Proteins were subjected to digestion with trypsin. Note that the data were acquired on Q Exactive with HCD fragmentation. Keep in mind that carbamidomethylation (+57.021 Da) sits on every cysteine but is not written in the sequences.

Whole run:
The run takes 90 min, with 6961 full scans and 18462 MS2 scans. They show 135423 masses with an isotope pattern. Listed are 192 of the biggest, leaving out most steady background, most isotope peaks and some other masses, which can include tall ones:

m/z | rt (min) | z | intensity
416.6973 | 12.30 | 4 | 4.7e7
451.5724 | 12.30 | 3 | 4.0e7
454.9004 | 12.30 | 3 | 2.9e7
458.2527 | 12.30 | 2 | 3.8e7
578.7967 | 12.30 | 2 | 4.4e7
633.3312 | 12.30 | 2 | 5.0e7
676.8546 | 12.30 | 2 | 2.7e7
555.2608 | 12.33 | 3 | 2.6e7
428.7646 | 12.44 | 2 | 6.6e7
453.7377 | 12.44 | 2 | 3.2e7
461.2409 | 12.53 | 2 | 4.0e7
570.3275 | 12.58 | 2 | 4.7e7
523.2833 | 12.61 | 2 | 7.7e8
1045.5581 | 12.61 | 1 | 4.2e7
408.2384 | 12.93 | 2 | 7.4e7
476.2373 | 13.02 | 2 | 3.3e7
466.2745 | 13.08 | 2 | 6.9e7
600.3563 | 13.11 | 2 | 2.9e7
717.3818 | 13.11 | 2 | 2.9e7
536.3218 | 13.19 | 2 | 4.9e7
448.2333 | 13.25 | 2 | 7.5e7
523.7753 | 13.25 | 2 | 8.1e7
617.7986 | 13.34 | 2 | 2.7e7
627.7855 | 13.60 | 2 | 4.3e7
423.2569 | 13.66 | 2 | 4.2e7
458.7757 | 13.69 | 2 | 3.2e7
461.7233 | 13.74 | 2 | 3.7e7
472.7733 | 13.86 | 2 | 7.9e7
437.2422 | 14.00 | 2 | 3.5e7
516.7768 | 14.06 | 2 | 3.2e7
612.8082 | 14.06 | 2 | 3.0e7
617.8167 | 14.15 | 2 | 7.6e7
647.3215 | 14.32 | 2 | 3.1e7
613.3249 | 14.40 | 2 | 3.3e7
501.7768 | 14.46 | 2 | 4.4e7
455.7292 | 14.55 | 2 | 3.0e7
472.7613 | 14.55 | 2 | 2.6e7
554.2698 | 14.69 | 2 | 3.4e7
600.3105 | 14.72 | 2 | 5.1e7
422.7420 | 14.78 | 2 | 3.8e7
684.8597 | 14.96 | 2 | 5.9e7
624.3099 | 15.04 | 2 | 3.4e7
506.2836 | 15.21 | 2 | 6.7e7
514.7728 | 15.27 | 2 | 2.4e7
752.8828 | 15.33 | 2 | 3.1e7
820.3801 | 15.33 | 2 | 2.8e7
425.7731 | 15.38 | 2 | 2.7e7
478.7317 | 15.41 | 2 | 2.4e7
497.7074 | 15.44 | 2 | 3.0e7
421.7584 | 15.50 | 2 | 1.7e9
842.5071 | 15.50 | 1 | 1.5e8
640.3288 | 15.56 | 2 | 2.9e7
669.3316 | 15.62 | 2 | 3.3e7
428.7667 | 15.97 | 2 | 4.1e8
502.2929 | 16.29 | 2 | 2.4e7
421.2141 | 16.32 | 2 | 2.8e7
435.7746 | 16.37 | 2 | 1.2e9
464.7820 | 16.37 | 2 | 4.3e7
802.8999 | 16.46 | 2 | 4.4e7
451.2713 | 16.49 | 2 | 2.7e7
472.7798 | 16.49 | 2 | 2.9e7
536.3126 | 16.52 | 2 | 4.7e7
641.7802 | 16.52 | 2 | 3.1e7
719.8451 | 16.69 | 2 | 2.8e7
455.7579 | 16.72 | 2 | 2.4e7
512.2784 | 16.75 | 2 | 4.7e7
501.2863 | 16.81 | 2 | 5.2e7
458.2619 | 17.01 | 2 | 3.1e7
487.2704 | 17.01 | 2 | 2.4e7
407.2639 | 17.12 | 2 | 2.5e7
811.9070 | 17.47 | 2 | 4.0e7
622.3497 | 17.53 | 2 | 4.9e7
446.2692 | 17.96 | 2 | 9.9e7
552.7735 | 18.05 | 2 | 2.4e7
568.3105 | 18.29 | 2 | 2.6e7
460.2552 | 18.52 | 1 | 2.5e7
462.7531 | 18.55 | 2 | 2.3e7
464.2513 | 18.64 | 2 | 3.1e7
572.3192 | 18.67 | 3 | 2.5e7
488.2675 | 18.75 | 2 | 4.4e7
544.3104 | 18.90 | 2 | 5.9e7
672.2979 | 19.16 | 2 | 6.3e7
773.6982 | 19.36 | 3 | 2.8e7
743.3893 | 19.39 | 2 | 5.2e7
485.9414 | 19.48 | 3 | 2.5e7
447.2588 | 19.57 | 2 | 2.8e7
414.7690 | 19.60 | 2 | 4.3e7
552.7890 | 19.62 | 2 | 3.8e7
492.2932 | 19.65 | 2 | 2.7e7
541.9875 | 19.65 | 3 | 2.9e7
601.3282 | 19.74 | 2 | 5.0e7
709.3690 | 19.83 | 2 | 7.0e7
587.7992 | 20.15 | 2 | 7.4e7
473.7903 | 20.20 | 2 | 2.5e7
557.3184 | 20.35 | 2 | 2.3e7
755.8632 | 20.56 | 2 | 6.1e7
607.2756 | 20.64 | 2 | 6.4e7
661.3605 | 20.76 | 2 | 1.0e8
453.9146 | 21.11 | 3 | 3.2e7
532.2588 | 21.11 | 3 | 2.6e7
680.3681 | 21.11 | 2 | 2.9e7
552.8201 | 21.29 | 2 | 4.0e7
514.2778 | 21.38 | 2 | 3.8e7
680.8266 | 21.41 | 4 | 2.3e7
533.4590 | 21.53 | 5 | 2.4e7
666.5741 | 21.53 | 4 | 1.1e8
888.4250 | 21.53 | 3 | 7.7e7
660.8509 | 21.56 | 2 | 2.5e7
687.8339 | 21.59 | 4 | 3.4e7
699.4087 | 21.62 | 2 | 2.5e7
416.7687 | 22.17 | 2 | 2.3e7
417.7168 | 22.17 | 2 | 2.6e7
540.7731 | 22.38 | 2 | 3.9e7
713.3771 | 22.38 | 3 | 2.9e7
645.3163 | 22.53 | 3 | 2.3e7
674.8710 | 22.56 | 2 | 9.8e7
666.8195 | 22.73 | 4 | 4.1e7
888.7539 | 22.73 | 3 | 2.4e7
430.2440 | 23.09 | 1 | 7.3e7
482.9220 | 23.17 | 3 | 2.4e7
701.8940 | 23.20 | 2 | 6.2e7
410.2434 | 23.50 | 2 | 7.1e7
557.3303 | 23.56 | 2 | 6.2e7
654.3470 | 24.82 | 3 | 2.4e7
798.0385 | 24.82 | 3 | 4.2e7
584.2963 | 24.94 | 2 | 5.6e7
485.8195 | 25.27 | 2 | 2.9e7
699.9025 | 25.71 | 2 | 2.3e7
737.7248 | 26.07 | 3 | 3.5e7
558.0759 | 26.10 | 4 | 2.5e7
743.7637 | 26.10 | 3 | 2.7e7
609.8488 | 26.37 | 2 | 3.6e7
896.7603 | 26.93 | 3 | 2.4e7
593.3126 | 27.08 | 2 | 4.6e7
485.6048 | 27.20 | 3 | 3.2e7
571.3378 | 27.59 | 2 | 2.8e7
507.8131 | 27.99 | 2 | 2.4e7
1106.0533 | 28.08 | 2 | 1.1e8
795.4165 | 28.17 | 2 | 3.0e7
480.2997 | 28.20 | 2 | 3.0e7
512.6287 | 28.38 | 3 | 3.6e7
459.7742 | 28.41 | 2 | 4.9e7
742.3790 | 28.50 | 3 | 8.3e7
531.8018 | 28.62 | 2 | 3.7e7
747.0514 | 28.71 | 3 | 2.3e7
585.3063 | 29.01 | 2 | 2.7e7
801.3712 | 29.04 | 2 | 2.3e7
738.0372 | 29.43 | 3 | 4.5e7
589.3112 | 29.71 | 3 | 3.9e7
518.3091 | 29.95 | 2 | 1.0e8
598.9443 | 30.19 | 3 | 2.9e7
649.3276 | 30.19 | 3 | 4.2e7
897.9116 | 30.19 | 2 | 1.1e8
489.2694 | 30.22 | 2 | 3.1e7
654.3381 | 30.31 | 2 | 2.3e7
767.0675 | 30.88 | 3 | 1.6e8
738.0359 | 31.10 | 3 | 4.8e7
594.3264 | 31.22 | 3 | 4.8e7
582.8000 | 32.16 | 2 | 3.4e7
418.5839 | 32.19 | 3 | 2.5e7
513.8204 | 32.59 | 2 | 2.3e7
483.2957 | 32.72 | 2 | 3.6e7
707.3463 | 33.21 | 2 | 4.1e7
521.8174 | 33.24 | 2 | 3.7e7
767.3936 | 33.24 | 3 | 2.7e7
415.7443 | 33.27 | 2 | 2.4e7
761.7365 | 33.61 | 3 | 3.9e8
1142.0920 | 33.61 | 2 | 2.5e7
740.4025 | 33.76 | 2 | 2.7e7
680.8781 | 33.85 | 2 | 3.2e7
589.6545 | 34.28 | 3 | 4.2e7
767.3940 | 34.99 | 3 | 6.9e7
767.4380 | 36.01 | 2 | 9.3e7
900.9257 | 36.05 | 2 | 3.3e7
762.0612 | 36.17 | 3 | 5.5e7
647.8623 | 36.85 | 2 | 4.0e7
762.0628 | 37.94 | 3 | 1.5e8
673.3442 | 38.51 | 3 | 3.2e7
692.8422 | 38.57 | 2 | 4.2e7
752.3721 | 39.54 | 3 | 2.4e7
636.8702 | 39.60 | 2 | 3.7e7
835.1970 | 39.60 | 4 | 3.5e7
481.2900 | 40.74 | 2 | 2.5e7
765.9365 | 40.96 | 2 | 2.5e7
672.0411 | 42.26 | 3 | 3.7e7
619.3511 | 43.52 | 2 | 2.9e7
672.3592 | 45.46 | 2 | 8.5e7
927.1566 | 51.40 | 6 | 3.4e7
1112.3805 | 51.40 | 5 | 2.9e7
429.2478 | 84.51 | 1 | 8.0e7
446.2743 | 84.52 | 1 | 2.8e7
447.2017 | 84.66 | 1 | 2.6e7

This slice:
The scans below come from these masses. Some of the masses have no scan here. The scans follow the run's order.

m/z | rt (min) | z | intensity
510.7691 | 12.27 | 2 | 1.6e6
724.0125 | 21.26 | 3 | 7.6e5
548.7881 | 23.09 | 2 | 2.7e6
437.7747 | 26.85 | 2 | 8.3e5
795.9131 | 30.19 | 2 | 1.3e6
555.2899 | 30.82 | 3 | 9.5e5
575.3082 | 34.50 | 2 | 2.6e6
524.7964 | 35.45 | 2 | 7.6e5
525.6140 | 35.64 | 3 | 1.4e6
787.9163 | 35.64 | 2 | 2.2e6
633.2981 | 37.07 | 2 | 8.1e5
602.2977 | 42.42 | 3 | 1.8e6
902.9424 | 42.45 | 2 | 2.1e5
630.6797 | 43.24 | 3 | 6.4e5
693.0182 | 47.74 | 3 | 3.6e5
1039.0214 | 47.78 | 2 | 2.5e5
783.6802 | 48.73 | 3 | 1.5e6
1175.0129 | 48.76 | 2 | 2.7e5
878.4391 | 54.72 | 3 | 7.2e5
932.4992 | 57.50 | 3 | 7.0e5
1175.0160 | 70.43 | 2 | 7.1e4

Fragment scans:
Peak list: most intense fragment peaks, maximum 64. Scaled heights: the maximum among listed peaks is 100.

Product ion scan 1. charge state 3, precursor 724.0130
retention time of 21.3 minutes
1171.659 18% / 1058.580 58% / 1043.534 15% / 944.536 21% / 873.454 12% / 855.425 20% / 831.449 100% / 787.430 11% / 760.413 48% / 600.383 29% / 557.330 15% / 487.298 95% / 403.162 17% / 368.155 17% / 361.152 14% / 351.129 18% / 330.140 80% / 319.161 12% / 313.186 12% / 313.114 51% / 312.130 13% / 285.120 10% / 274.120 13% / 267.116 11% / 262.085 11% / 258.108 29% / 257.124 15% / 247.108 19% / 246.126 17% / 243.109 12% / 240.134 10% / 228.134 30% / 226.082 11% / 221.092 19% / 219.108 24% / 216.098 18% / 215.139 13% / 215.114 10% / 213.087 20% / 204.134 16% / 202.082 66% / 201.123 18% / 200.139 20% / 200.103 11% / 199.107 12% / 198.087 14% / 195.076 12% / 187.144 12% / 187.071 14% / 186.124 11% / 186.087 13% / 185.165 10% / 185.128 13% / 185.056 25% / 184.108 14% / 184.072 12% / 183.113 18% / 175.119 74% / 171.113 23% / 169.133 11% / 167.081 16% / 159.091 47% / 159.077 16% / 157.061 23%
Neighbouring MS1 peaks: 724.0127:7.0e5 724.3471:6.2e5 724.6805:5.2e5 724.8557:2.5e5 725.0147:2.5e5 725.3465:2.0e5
Leading candidate: SNQMYGGTCINIACLPSKR
Confidence: 99%
Runners-up: none
Peak labels:
int(GT) 159.077
y(1) 175.119
b(2)-H2O 184.072
b(2)-NH3 185.056
int(IA) 185.128
int(GGT-H2O) 198.087
int(IN-CO) 200.139
b(2) 202.082
int(NQ-CO) 215.114
int(GGT) 216.098
int(YG) 221.092
int(IN) 228.134
int(NQ) 243.109
int(CI-CO) 246.126
int(TC) 262.085
int(CI) 274.120
b(3)-H2O 312.130
b(3)-NH3 313.114
int(PSK) 313.186
b(3) 330.140
y(4) 487.298
y(5) 600.383
y(6) 760.413
y(7) 831.449
y(15)²⁺ 855.425
y(8) 944.536
y(9) 1058.580
y(10) 1171.659

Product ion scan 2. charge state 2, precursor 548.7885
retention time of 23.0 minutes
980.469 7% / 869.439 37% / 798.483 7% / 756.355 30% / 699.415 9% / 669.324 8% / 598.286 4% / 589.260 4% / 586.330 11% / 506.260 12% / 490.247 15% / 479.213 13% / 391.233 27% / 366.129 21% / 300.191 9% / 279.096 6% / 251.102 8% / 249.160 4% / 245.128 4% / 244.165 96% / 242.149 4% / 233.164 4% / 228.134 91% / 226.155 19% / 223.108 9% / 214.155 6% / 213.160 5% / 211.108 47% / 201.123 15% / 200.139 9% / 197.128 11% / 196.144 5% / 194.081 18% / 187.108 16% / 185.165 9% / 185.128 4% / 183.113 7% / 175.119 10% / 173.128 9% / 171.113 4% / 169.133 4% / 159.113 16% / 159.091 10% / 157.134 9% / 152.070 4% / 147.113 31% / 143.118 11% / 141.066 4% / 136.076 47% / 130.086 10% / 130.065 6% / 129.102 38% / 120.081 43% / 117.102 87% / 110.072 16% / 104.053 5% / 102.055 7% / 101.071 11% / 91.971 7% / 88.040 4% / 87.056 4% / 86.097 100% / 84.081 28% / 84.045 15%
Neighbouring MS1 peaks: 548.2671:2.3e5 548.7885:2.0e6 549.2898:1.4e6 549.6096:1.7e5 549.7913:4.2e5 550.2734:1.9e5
Leading candidate: VQLSYDFPK
Confidence: 99%
Runners-up: none
Peak labels:
immonium Q-NH3 84.045
immonium K-NH3 84.081
immonium L/I 86.097
immonium D 88.040
immonium Q 101.071
immonium F 120.081
y(1)-H2O 129.102
y(1)-NH3 130.086
immonium Y 136.076
y(1) 147.113
int(LS-CO) 173.128
int(LS-H2O) 183.113
a(2) 200.139
int(LS) 201.123
b(2)-NH3 211.108
int(QL-CO) 214.155
int(SY-CO) 223.108
y(2)-H2O 226.155
b(2) 228.134
int(QL) 242.149
y(2) 244.165
int(FP) 245.128
int(SY) 251.102
int(YD) 279.096
int(SYD) 366.129
y(3) 391.233
int(LSYD) 479.213
y(8)-H2O²⁺ 490.247
y(4) 506.260
y(5) 669.324
y(6) 756.355
y(7) 869.439
y(8)-NH3 980.469
Probable co-eluting peptide: SVIVIGSGPIR [z=2] - y(1) 175.119, b(2) 187.108, b(3) 300.191, y(6) 586.330, y(7) 699.415, y(8) 798.483

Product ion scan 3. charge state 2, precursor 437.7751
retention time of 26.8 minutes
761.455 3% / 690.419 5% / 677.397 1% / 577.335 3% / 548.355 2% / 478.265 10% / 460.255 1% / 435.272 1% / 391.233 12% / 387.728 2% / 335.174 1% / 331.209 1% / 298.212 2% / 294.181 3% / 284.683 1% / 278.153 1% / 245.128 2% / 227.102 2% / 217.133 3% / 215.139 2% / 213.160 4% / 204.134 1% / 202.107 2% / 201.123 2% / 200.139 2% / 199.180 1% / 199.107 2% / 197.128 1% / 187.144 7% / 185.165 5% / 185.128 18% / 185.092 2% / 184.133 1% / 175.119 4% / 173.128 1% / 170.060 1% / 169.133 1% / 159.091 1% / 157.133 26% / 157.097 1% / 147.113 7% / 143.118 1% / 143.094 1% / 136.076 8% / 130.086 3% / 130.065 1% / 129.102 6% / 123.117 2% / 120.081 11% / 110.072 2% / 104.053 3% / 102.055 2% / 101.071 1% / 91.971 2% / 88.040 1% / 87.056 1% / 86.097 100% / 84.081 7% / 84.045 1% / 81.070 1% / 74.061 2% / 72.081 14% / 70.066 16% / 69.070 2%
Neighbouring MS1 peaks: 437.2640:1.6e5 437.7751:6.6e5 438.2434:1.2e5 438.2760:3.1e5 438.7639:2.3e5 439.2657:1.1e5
Leading candidate: LALVSPFK
Confidence: 99%
Runners-up: none
Peak labels:
immonium P 70.066
immonium V 72.081
immonium K-NH3 84.081
immonium L/I 86.097
immonium F 120.081
y(1)-H2O 129.102
y(1)-NH3 130.086
y(1) 147.113
int(SP-CO) 157.097
a(2) 157.133
int(SP) 185.092
b(2) 185.128
int(LV-CO) 185.165
int(LV) 213.160
int(PF-CO) 217.133
int(PF) 245.128
y(2) 294.181
b(3) 298.212
y(3) 391.233
y(4)-H2O 460.255
y(4) 478.265
y(5) 577.335
y(6) 690.419
y(7) 761.455

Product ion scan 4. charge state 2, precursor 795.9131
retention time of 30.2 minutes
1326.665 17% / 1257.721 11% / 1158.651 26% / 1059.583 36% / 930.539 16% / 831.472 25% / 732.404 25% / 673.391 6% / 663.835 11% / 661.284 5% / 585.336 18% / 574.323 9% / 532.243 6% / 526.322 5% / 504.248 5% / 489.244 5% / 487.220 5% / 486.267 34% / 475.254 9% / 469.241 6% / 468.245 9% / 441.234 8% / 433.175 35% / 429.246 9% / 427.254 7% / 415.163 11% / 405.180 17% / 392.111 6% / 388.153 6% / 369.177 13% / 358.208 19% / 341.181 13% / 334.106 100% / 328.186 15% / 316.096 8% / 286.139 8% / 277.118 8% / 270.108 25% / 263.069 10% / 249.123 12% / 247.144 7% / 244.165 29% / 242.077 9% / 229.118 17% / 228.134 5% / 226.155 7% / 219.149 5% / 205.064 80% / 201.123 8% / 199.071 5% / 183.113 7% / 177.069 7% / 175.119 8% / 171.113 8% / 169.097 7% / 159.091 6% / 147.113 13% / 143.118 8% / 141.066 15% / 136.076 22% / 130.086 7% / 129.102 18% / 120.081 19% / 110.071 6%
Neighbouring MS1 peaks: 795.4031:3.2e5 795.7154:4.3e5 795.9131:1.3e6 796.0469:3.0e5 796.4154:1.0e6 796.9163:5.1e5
Leading candidate: M[Oxidation]GEVVEVVFVGANPK
Confidence: 99%
Runners-up: none
Peak labels:
immonium F 120.081
y(1)-H2O 129.102
y(1)-NH3 130.086
b(2)-CH4SO 141.066
y(1) 147.113
a(2) 177.069
int(EV-CO) 201.123
b(2) 205.064
int(VF-CO) 219.149
y(2)-H2O 226.155
int(VGA) 228.134
int(EV) 229.118
y(2) 244.165
int(VF) 247.144
b(3)-CH4SO 270.108
int(GEV) 286.139
b(3)-H2O 316.096
int(EVV) 328.186
b(3) 334.106
y(3)-NH3 341.181
y(3) 358.208
b(4)-CH4SO 369.177
a(4) 405.180
b(4)-H2O 415.163
int(VVEV) 427.254
y(4) 429.246
b(4) 433.175
b(5)-CH4SO 468.245
y(5)-NH3 469.241
int(EVVF) 475.254
y(5) 486.267
a(5) 504.248
b(5) 532.243
y(6) 585.336
b(6) 661.284
y(7) 732.404
y(8) 831.472
y(9) 930.539
y(10) 1059.583
y(11) 1158.651
y(12) 1257.721

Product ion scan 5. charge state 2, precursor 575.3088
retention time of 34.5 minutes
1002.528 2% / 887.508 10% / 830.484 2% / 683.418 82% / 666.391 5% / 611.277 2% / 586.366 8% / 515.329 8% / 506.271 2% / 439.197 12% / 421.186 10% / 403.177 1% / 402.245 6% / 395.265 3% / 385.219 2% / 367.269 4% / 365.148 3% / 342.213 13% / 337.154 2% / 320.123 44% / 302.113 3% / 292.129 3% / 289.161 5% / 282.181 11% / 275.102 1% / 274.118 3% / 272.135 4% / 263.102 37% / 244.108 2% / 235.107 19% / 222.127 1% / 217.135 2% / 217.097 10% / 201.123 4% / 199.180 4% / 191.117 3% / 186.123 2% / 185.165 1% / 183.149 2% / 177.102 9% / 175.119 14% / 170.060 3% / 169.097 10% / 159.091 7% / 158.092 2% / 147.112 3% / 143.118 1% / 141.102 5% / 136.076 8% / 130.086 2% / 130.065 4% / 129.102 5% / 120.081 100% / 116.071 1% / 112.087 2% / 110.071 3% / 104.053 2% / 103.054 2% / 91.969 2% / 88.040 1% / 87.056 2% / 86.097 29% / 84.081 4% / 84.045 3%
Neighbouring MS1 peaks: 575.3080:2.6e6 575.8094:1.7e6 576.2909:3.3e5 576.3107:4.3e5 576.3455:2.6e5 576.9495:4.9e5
Leading candidate: FDGFPALINR
Confidence: 99%
Runners-up: none
Peak labels:
immonium L/I 86.097
immonium N 87.056
immonium D 88.040
immonium R-NH3 112.087
immonium F 120.081
int(PA-CO) 141.102
y(1)-NH3 158.092
int(PA) 169.097
y(1) 175.119
a(2) 235.107
b(2) 263.102
y(2)-NH3 272.135
int(PAL) 282.181
y(2) 289.161
a(3) 292.129
b(3)-H2O 302.113
b(3) 320.123
y(6)²⁺ 342.213
y(3)-NH3 385.219
int(PALI) 395.265
y(3) 402.245
y(4) 515.329
y(5) 586.366
y(6)-NH3 666.391
y(6) 683.418
y(7) 830.484
y(8) 887.508
y(9) 1002.528

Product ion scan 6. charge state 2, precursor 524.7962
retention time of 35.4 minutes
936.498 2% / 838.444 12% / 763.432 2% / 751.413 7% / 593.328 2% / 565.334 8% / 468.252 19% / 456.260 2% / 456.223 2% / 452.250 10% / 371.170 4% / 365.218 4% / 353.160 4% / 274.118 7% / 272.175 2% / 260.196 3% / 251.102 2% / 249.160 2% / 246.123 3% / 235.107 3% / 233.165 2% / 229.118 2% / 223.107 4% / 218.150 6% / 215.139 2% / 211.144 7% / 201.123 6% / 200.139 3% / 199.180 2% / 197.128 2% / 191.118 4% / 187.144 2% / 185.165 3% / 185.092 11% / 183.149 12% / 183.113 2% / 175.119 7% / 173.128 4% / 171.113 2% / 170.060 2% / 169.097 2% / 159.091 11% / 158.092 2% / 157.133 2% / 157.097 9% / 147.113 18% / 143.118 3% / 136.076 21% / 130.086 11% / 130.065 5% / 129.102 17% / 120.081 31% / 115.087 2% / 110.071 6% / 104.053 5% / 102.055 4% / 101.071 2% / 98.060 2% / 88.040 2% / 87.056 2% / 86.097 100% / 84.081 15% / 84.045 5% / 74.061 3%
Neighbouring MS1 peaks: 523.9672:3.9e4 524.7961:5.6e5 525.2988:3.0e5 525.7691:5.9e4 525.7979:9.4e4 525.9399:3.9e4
Leading candidate: LPSWISFAK
Confidence: 99%
Runners-up: none
Peak labels:
immonium K-NH3 84.081
immonium L/I 86.097
immonium F 120.081
y(1)-H2O 129.102
y(1)-NH3 130.086
y(1) 147.113
int(PS-CO) 157.097
immonium W 159.091
a(2) 183.149
int(PS) 185.092
y(2)-H2O 200.139
y(2)-NH3 201.123
b(2) 211.144
y(2) 218.150
int(SF) 235.107
int(SW-CO) 246.123
int(SW) 274.118
int(PSW-H2O) 353.160
y(3) 365.218
int(PSW) 371.170
y(4) 452.250
y(8)²⁺ 468.252
y(5) 565.334
y(6) 751.413
y(7) 838.444

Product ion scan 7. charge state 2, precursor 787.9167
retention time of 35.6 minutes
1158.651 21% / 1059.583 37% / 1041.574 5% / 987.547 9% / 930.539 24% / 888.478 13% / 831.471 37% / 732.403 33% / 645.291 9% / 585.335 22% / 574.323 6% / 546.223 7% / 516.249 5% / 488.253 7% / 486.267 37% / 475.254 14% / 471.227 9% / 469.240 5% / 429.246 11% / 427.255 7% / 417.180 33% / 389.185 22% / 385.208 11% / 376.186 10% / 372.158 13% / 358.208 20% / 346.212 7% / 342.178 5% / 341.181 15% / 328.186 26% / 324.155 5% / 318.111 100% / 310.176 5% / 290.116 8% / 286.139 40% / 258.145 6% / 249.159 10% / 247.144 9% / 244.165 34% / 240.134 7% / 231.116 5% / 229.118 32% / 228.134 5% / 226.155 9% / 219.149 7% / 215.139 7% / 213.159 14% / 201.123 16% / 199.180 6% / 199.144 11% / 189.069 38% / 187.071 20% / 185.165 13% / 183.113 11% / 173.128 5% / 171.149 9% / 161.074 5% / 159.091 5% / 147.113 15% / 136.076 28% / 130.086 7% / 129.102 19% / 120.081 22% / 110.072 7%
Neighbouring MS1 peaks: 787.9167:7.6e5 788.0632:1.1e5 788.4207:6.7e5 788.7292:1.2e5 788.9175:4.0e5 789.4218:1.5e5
Relative to scan 4, this peptide measures about 15.99 Da lighter. Shared peaks include scan 4's y(4), y(5), y(6), y(7), y(8), y(9), y(10) and y(11). Shifted by that mass: scan 4's b(2) to 189.069, b(3) to 318.111, b(4) to 417.180, b(5) to 516.249, b(6) to 645.291.
Leading candidate: MGEVVEVVFVGANPK
Confidence: 99%
Runners-up: none
Peak labels:
immonium F 120.081
y(1)-H2O 129.102
y(1)-NH3 130.086
y(1) 147.113
a(2) 161.074
int(VV-CO) 171.149
int(GE) 187.071
b(2) 189.069
int(VV) 199.144
int(EV-CO) 201.123
int(VF-CO) 219.149
y(2)-H2O 226.155
int(VGA) 228.134
int(EV) 229.118
y(2) 244.165
int(VF) 247.144
int(GEV) 286.139
a(3) 290.116
int(EVV-H2O) 310.176
b(3) 318.111
int(EVV) 328.186
y(3)-NH3 341.181
int(VGAN) 342.178
int(VVF) 346.212
y(3) 358.208
int(GEVV) 385.208
a(4) 389.185
b(4) 417.180
int(VVEV) 427.255
y(4) 429.246
y(5)-NH3 469.240
int(EVVF) 475.254
y(5) 486.267
a(5) 488.253
b(5) 516.249
y(6) 585.335
b(6) 645.291
y(7) 732.403
y(8) 831.471
y(9) 930.539
y(10)-H2O 1041.574
y(10) 1059.583
y(11) 1158.651

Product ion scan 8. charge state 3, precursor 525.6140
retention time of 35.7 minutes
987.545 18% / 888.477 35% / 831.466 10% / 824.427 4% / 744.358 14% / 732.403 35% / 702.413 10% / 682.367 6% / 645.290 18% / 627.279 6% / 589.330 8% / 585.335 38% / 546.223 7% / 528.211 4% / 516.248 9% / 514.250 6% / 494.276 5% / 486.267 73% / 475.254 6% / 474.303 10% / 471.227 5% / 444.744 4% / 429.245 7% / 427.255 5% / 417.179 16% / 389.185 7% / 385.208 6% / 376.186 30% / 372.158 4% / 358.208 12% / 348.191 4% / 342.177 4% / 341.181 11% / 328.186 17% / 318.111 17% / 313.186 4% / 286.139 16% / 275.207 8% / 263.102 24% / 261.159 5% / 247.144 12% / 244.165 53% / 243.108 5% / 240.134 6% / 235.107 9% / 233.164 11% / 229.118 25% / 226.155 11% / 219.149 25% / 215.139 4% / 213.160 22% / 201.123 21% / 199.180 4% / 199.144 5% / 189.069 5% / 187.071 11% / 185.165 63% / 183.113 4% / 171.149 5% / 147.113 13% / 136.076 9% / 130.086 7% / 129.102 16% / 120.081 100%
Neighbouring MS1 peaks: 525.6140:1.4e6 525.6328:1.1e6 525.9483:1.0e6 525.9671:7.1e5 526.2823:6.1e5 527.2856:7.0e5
The same neutral mass as scan 7, at another charge and at about the same time. Recurring here: scan 7's y(1), y(2), y(3), y(4), y(5), y(6), y(7) and y(8).
Leading candidate: MGEVVEVVFVGANPK
Confidence: 99%
Runners-up: none
Peak labels:
immonium F 120.081
y(1)-H2O 129.102
y(1)-NH3 130.086
y(1) 147.113
int(VV-CO) 171.149
int(GE) 187.071
b(2) 189.069
int(VV) 199.144
int(EV-CO) 201.123
int(VF-CO) 219.149
y(2)-H2O 226.155
int(EV) 229.118
int(GAN) 243.108
y(2) 244.165
int(VF) 247.144
int(GEV) 286.139
b(3) 318.111
int(EVV) 328.186
y(3)-NH3 341.181
int(VGAN) 342.177
y(3) 358.208
int(GEVV) 385.208
a(4) 389.185
b(4) 417.179
int(VVEV) 427.255
y(4) 429.245
int(EVVF) 475.254
y(5) 486.267
b(5) 516.248
y(6) 585.335
b(6)-H2O 627.279
b(6) 645.290
y(7) 732.403
b(7) 744.358
y(8) 831.466

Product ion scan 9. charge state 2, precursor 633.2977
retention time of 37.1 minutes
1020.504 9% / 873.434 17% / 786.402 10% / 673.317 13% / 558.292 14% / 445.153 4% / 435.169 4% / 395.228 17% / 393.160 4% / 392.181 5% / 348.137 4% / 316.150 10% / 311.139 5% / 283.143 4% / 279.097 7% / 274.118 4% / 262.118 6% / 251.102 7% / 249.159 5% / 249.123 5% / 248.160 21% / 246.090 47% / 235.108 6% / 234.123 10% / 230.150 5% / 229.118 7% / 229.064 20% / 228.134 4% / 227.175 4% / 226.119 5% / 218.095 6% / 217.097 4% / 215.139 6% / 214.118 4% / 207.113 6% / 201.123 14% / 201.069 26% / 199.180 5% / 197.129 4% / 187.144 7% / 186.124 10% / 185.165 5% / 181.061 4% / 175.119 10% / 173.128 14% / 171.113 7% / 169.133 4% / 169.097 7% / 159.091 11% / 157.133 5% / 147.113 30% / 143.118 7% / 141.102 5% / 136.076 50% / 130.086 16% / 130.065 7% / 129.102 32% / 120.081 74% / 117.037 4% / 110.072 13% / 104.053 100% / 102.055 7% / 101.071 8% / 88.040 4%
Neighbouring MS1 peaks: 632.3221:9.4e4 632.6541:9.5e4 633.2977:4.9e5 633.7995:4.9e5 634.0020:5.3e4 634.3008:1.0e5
Leading candidate: MNFSIDYFTK
Confidence: 99%
Runners-up: none
Peak labels:
immonium D 88.040
immonium M 104.053
immonium F 120.081
y(1)-H2O 129.102
y(1)-NH3 130.086
immonium Y 136.076
y(1) 147.113
int(SI-CO) 173.128
int(SI) 201.123
int(FS-CO) 207.113
int(FS-H2O) 217.097
a(2) 218.095
b(2)-NH3 229.064
int(ID) 229.118
y(2)-H2O 230.150
int(NF-CO) 234.123
int(FS) 235.108
b(2) 246.090
y(2) 248.160
int(FT) 249.123
int(DY-CO) 251.102
int(NF) 262.118
int(DY) 279.097
int(YF-CO) 283.143
int(YF) 311.139
int(SID) 316.150
int(IDY) 392.181
b(3) 393.160
y(3) 395.228
y(4) 558.292
y(5) 673.317
y(6) 786.402
y(7) 873.434
y(8) 1020.504

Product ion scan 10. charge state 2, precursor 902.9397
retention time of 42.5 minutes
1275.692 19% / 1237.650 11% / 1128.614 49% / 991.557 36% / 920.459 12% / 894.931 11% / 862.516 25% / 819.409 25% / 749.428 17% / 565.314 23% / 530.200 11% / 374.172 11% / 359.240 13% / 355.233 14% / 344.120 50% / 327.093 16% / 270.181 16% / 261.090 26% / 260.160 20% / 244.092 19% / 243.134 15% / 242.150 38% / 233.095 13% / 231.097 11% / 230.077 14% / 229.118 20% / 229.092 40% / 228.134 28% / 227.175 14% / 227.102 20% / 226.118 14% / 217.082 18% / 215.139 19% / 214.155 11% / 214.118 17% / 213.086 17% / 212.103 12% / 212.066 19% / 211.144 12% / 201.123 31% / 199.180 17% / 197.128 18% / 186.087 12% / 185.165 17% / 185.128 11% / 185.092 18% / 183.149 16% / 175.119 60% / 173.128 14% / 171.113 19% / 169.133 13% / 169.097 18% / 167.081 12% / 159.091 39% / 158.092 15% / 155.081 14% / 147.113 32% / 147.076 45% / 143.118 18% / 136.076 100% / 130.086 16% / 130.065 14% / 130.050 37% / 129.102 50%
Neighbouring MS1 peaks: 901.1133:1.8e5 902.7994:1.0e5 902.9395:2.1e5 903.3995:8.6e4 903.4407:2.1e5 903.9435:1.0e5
Leading candidate: NNDWFHELNYIALR
Confidence: 99%
Runners-up: none
Peak labels:
immonium Y 136.076
y(1)-NH3 158.092
immonium W 159.091
y(1) 175.119
b(2)-NH3 212.066
b(2) 229.092
b(3)-NH3 327.093
b(3) 344.120
y(3) 359.240
b(4) 530.200
y(6) 749.428
y(7) 862.516
y(8) 991.557
y(9) 1128.614
y(10) 1275.692

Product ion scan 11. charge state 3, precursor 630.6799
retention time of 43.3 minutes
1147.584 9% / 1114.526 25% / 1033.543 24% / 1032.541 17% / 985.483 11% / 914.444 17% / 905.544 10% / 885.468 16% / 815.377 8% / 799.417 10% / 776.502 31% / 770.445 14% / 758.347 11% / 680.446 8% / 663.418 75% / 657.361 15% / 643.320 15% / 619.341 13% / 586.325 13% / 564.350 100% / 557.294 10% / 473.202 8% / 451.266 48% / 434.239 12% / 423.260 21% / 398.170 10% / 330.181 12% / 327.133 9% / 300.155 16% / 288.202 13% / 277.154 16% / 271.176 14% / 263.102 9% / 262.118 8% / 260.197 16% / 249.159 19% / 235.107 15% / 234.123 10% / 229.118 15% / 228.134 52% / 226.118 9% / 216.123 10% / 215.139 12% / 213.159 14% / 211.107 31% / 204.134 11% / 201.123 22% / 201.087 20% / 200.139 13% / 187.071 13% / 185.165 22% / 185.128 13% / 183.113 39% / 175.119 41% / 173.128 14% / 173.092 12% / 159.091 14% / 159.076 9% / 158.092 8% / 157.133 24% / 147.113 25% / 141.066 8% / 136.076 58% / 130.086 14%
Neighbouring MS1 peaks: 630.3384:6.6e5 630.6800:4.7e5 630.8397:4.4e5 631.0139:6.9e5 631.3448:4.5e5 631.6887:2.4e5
Leading candidate: ADIKELEDAELVIYLR
Confidence: 99%
Runners-up: none
Peak labels:
immonium Y 136.076
y(1)-NH3 158.092
a(2) 159.076
int(AE-CO) 173.092
y(1) 175.119
int(LV-CO) 185.165
b(2) 187.071
int(AE) 201.087
int(DI-CO) 201.123
int(LV) 213.159
int(DI) 229.118
int(IY-CO) 249.159
y(2)-NH3 271.176
int(IY) 277.154
y(2) 288.202
b(3) 300.155
y(3)-NH3 434.239
y(3) 451.266
b(5) 557.294
y(4) 564.350
y(5) 663.418
y(6) 776.502
b(7) 799.417
y(7) 905.544
b(8) 914.444
b(9) 985.483
b(10) 1114.526

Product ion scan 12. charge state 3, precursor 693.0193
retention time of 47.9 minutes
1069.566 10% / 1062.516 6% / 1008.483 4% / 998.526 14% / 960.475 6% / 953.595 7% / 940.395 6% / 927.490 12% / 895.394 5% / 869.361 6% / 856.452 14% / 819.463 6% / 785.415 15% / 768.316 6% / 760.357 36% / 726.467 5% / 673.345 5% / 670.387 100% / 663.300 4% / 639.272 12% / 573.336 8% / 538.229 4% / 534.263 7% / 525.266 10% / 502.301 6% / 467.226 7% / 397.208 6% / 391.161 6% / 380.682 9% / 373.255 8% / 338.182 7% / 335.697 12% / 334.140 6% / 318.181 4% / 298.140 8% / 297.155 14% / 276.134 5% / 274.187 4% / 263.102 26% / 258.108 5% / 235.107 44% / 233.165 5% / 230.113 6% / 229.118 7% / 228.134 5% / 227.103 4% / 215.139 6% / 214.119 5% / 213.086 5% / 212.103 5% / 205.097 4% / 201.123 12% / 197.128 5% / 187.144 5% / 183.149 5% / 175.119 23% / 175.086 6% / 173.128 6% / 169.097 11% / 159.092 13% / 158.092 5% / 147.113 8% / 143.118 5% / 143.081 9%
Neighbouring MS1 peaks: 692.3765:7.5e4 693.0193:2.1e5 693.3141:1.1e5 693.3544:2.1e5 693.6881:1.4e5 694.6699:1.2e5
Leading candidate: DFAGFQTQLAAAADPAEVVR
Confidence: 99%
Runners-up: none
Peak labels:
int(AA) 143.081
y(1)-NH3 158.092
int(PA) 169.097
y(1) 175.119
int(EV-CO) 201.123
int(GF) 205.097
int(QT-H2O) 212.103
int(DP) 213.086
int(AAA) 214.119
int(EV) 229.118
int(QT) 230.113
a(2) 235.107
int(AAD) 258.108
b(2) 263.102
y(2) 274.187
int(FQ) 276.134
int(PAE) 298.140
b(3) 334.140
y(6)²⁺ 335.697
y(3) 373.255
b(4) 391.161
int(PAEV) 397.208
y(4) 502.301
b(5) 538.229
y(5) 573.336
y(6) 670.387
y(7) 785.415
y(8) 856.452
b(8) 895.394
y(9) 927.490
y(10) 998.526
b(9) 1008.483
y(11) 1069.566

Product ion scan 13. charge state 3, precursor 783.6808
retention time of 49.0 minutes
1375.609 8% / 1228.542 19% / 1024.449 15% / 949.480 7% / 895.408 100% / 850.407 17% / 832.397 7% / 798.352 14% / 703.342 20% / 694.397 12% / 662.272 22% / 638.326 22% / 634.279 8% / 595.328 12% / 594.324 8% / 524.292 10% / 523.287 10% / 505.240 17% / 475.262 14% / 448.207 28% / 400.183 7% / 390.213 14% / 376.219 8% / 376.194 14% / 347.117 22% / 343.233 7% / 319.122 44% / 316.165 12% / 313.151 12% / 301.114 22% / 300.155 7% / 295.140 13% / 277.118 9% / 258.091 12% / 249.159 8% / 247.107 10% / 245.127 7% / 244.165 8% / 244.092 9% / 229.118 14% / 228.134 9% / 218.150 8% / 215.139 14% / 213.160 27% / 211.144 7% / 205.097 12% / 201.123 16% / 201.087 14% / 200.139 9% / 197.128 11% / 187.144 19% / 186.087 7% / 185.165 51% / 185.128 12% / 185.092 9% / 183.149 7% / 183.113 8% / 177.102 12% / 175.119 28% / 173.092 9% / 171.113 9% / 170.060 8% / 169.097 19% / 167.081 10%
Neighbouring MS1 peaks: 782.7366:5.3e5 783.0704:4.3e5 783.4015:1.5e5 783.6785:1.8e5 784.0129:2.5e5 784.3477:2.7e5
Leading candidate: CWPAFPSQFGFEPCYVNSR
Confidence: 99%
Runners-up: none
Peak labels:
y(1) 175.119
y(2)-NH3 245.127
int(PSQ-H2O) 295.140
int(PSQ) 313.151
int(PAF) 316.165
a(2) 319.122
b(2) 347.117
y(3) 376.194
y(7)²⁺ 448.207
y(4) 475.262
a(5) 634.279
y(5) 638.326
b(5) 662.272
y(6) 798.352
y(7) 895.408
y(8) 1024.449
y(10) 1228.542
y(11) 1375.609

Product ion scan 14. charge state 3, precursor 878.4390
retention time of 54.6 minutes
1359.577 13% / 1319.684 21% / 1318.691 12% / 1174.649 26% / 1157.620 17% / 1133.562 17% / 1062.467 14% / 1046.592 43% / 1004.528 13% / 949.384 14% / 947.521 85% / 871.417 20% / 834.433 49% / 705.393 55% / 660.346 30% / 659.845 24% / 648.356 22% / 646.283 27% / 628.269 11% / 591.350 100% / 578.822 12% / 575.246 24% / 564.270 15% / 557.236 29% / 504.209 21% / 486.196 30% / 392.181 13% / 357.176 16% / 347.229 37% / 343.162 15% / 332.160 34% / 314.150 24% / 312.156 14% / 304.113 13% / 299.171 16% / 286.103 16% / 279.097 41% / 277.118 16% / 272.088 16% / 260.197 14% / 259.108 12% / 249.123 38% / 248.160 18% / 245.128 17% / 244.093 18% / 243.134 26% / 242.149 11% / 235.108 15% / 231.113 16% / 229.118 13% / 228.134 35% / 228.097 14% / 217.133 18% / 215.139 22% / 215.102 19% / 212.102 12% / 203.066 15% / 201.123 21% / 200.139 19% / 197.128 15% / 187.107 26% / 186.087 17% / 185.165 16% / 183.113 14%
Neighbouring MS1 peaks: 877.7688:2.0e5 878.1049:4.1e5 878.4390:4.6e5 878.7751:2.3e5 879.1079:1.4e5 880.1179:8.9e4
Leading candidate: EFSGTAASDTLYDVQVIENPFSIK as its M+2 isotope
Confidence: 90%
Runners-up: none
Peak labels:
int(SI-H2O) 183.113
int(DV-CO) 187.107
int(TL-H2O) 197.128
int(VQ-CO) 200.139
int(SI) 201.123
int(SD) 203.066
int(NP) 212.102
int(DV) 215.102
int(TL) 215.139
int(PF-CO) 217.133
int(VQ) 228.134
int(FS) 235.108
int(IE) 243.134
int(EN) 244.093
int(PF) 245.128
a(2) 249.123
b(2)-H2O 259.108
y(2) 260.197
b(2) 277.118
int(YD) 279.097
int(SDT-H2O) 286.103
int(SDT) 304.113
int(PFS-H2O) 314.150
int(PFS) 332.160
int(DVQ) 343.162
y(3) 347.229
int(IEN) 357.176
int(LYD) 392.181
b(5)-H2O 504.209
b(6)-H2O 575.246
y(10)-H2O²⁺ 578.822
y(5) 591.350
b(7)-H2O 646.283
y(6) 705.393
y(7) 834.433
y(8) 947.521
b(10)-H2O 949.384
y(9) 1046.592
b(11)-H2O 1062.467
y(10)-NH3 1157.620
y(10) 1174.649

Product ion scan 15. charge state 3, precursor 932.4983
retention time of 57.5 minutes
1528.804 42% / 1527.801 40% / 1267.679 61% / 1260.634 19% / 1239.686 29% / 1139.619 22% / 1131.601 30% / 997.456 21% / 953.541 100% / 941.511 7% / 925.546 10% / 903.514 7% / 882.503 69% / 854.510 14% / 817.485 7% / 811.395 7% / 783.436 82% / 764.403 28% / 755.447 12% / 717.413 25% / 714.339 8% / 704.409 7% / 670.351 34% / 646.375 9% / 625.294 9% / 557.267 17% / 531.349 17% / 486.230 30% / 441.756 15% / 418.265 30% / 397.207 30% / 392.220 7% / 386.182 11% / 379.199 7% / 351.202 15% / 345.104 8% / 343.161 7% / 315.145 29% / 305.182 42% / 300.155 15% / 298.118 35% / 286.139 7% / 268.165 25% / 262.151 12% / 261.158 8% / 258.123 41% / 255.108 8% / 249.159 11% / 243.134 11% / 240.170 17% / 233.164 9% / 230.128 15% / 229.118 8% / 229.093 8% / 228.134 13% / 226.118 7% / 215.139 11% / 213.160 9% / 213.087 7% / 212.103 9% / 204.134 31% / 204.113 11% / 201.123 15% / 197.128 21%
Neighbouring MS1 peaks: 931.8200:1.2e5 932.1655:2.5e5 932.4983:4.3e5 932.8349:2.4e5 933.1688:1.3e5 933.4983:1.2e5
Leading candidate: DRVDAILVAWQPGIEGGNSVADILTGK as its M+1 isotope
Confidence: 99%
Runners-up: none
Peak labels:
int(LT-H2O) 197.128
y(4)-NH3²⁺ 201.123
y(2) 204.134
int(LV) 213.160
int(LT) 215.139
int(QP) 226.118
int(GGN) 229.093
int(DI) 229.118
int(AW-CO) 230.128
int(IE) 243.134
b(2)-NH3 255.108
int(AW) 258.123
int(PGI) 268.165
int(VDA) 286.139
int(DAI) 300.155
y(3) 305.182
int(WQ) 315.145
int(AWQ) 386.182
b(7)²⁺ 392.220
int(PGIE) 397.207
y(4) 418.265
b(8)²⁺ 441.756
b(4) 486.230
y(5) 531.349
b(5) 557.267
y(6) 646.375
b(6) 670.351
y(7) 717.413
y(16)²⁺ 764.403
b(7) 783.436
a(8) 854.510
b(8) 882.503
y(9) 903.514
a(9) 925.546
b(9) 953.541
y(12) 1131.601
b(10) 1139.619
a(11) 1239.686
y(13) 1260.634
b(11) 1267.679
y(16) 1527.801
y(16)+i 1528.804

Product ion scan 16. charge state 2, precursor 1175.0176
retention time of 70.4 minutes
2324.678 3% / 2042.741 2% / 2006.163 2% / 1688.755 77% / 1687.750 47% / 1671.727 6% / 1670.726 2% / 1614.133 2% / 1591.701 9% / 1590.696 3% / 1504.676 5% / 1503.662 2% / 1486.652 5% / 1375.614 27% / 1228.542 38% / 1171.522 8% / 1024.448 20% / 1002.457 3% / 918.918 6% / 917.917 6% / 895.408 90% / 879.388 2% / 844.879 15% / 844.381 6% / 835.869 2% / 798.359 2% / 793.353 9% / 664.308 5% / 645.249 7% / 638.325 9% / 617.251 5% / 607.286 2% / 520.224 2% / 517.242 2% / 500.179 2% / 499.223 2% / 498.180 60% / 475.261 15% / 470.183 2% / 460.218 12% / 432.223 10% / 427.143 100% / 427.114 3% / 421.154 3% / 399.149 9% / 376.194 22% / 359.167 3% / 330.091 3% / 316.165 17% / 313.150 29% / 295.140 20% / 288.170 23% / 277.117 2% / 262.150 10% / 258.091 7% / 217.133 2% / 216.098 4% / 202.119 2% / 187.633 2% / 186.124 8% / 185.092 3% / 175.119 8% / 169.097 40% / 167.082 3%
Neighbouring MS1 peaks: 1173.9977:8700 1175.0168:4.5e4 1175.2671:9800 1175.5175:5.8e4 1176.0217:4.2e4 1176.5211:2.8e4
Same neutral mass as scan 13, at another charge, but 21 min later. Recurring here: scan 13's y(3), y(4), y(5), y(6), y(7), y(8), y(10) and y(11).
Leading candidate: CWPAFPSQFGFEPCYVNSR
Confidence: 99%
Runners-up: none
Peak labels:
y(1) 175.119
y(2) 262.150
int(PSQ-H2O) 295.140
int(PSQ) 313.150
int(PAF) 316.165
y(3)-NH3 359.167
y(3) 376.194
int(PCY) 421.154
int(FPSQ) 460.218
y(4) 475.261
int(PSQFG) 517.242
int(PCYV) 520.224
y(5) 638.325
int(PSQFGF) 664.308
y(6) 798.359
y(14)-NH3²⁺ 835.869
y(14)²⁺ 844.381
y(7) 895.408
y(15)²⁺ 917.917
y(8) 1024.448
y(9) 1171.522
y(10) 1228.542
y(11) 1375.614
y(12)-NH3 1486.652
y(12) 1503.662
y(13) 1590.696
y(14)-NH3 1670.726
y(14) 1687.750
y(14)+i 1688.755

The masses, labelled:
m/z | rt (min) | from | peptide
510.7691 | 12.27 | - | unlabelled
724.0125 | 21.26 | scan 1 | SNQMYGGTCINIACLPSKR
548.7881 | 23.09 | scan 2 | VQLSYDFPK
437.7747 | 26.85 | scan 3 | LALVSPFK
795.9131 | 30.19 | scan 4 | M[Oxidation]GEVVEVVFVGANPK
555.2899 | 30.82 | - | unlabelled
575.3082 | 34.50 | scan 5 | FDGFPALINR
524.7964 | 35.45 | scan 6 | LPSWISFAK
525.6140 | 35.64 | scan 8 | MGEVVEVVFVGANPK
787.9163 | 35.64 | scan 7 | MGEVVEVVFVGANPK
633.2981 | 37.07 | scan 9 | MNFSIDYFTK
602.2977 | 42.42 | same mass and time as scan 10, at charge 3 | NNDWFHELNYIALR
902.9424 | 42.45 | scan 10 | NNDWFHELNYIALR
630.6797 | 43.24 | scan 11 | ADIKELEDAELVIYLR
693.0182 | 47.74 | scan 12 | DFAGFQTQLAAAADPAEVVR
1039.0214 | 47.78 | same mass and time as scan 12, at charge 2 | DFAGFQTQLAAAADPAEVVR
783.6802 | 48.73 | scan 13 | CWPAFPSQFGFEPCYVNSR
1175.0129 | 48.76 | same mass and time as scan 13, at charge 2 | CWPAFPSQFGFEPCYVNSR
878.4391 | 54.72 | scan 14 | EFSGTAASDTLYDVQVIENPFSIK as its M+2 isotope
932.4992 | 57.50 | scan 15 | DRVDAILVAWQPGIEGGNSVADILTGK as its M+1 isotope
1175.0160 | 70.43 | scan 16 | CWPAFPSQFGFEPCYVNSR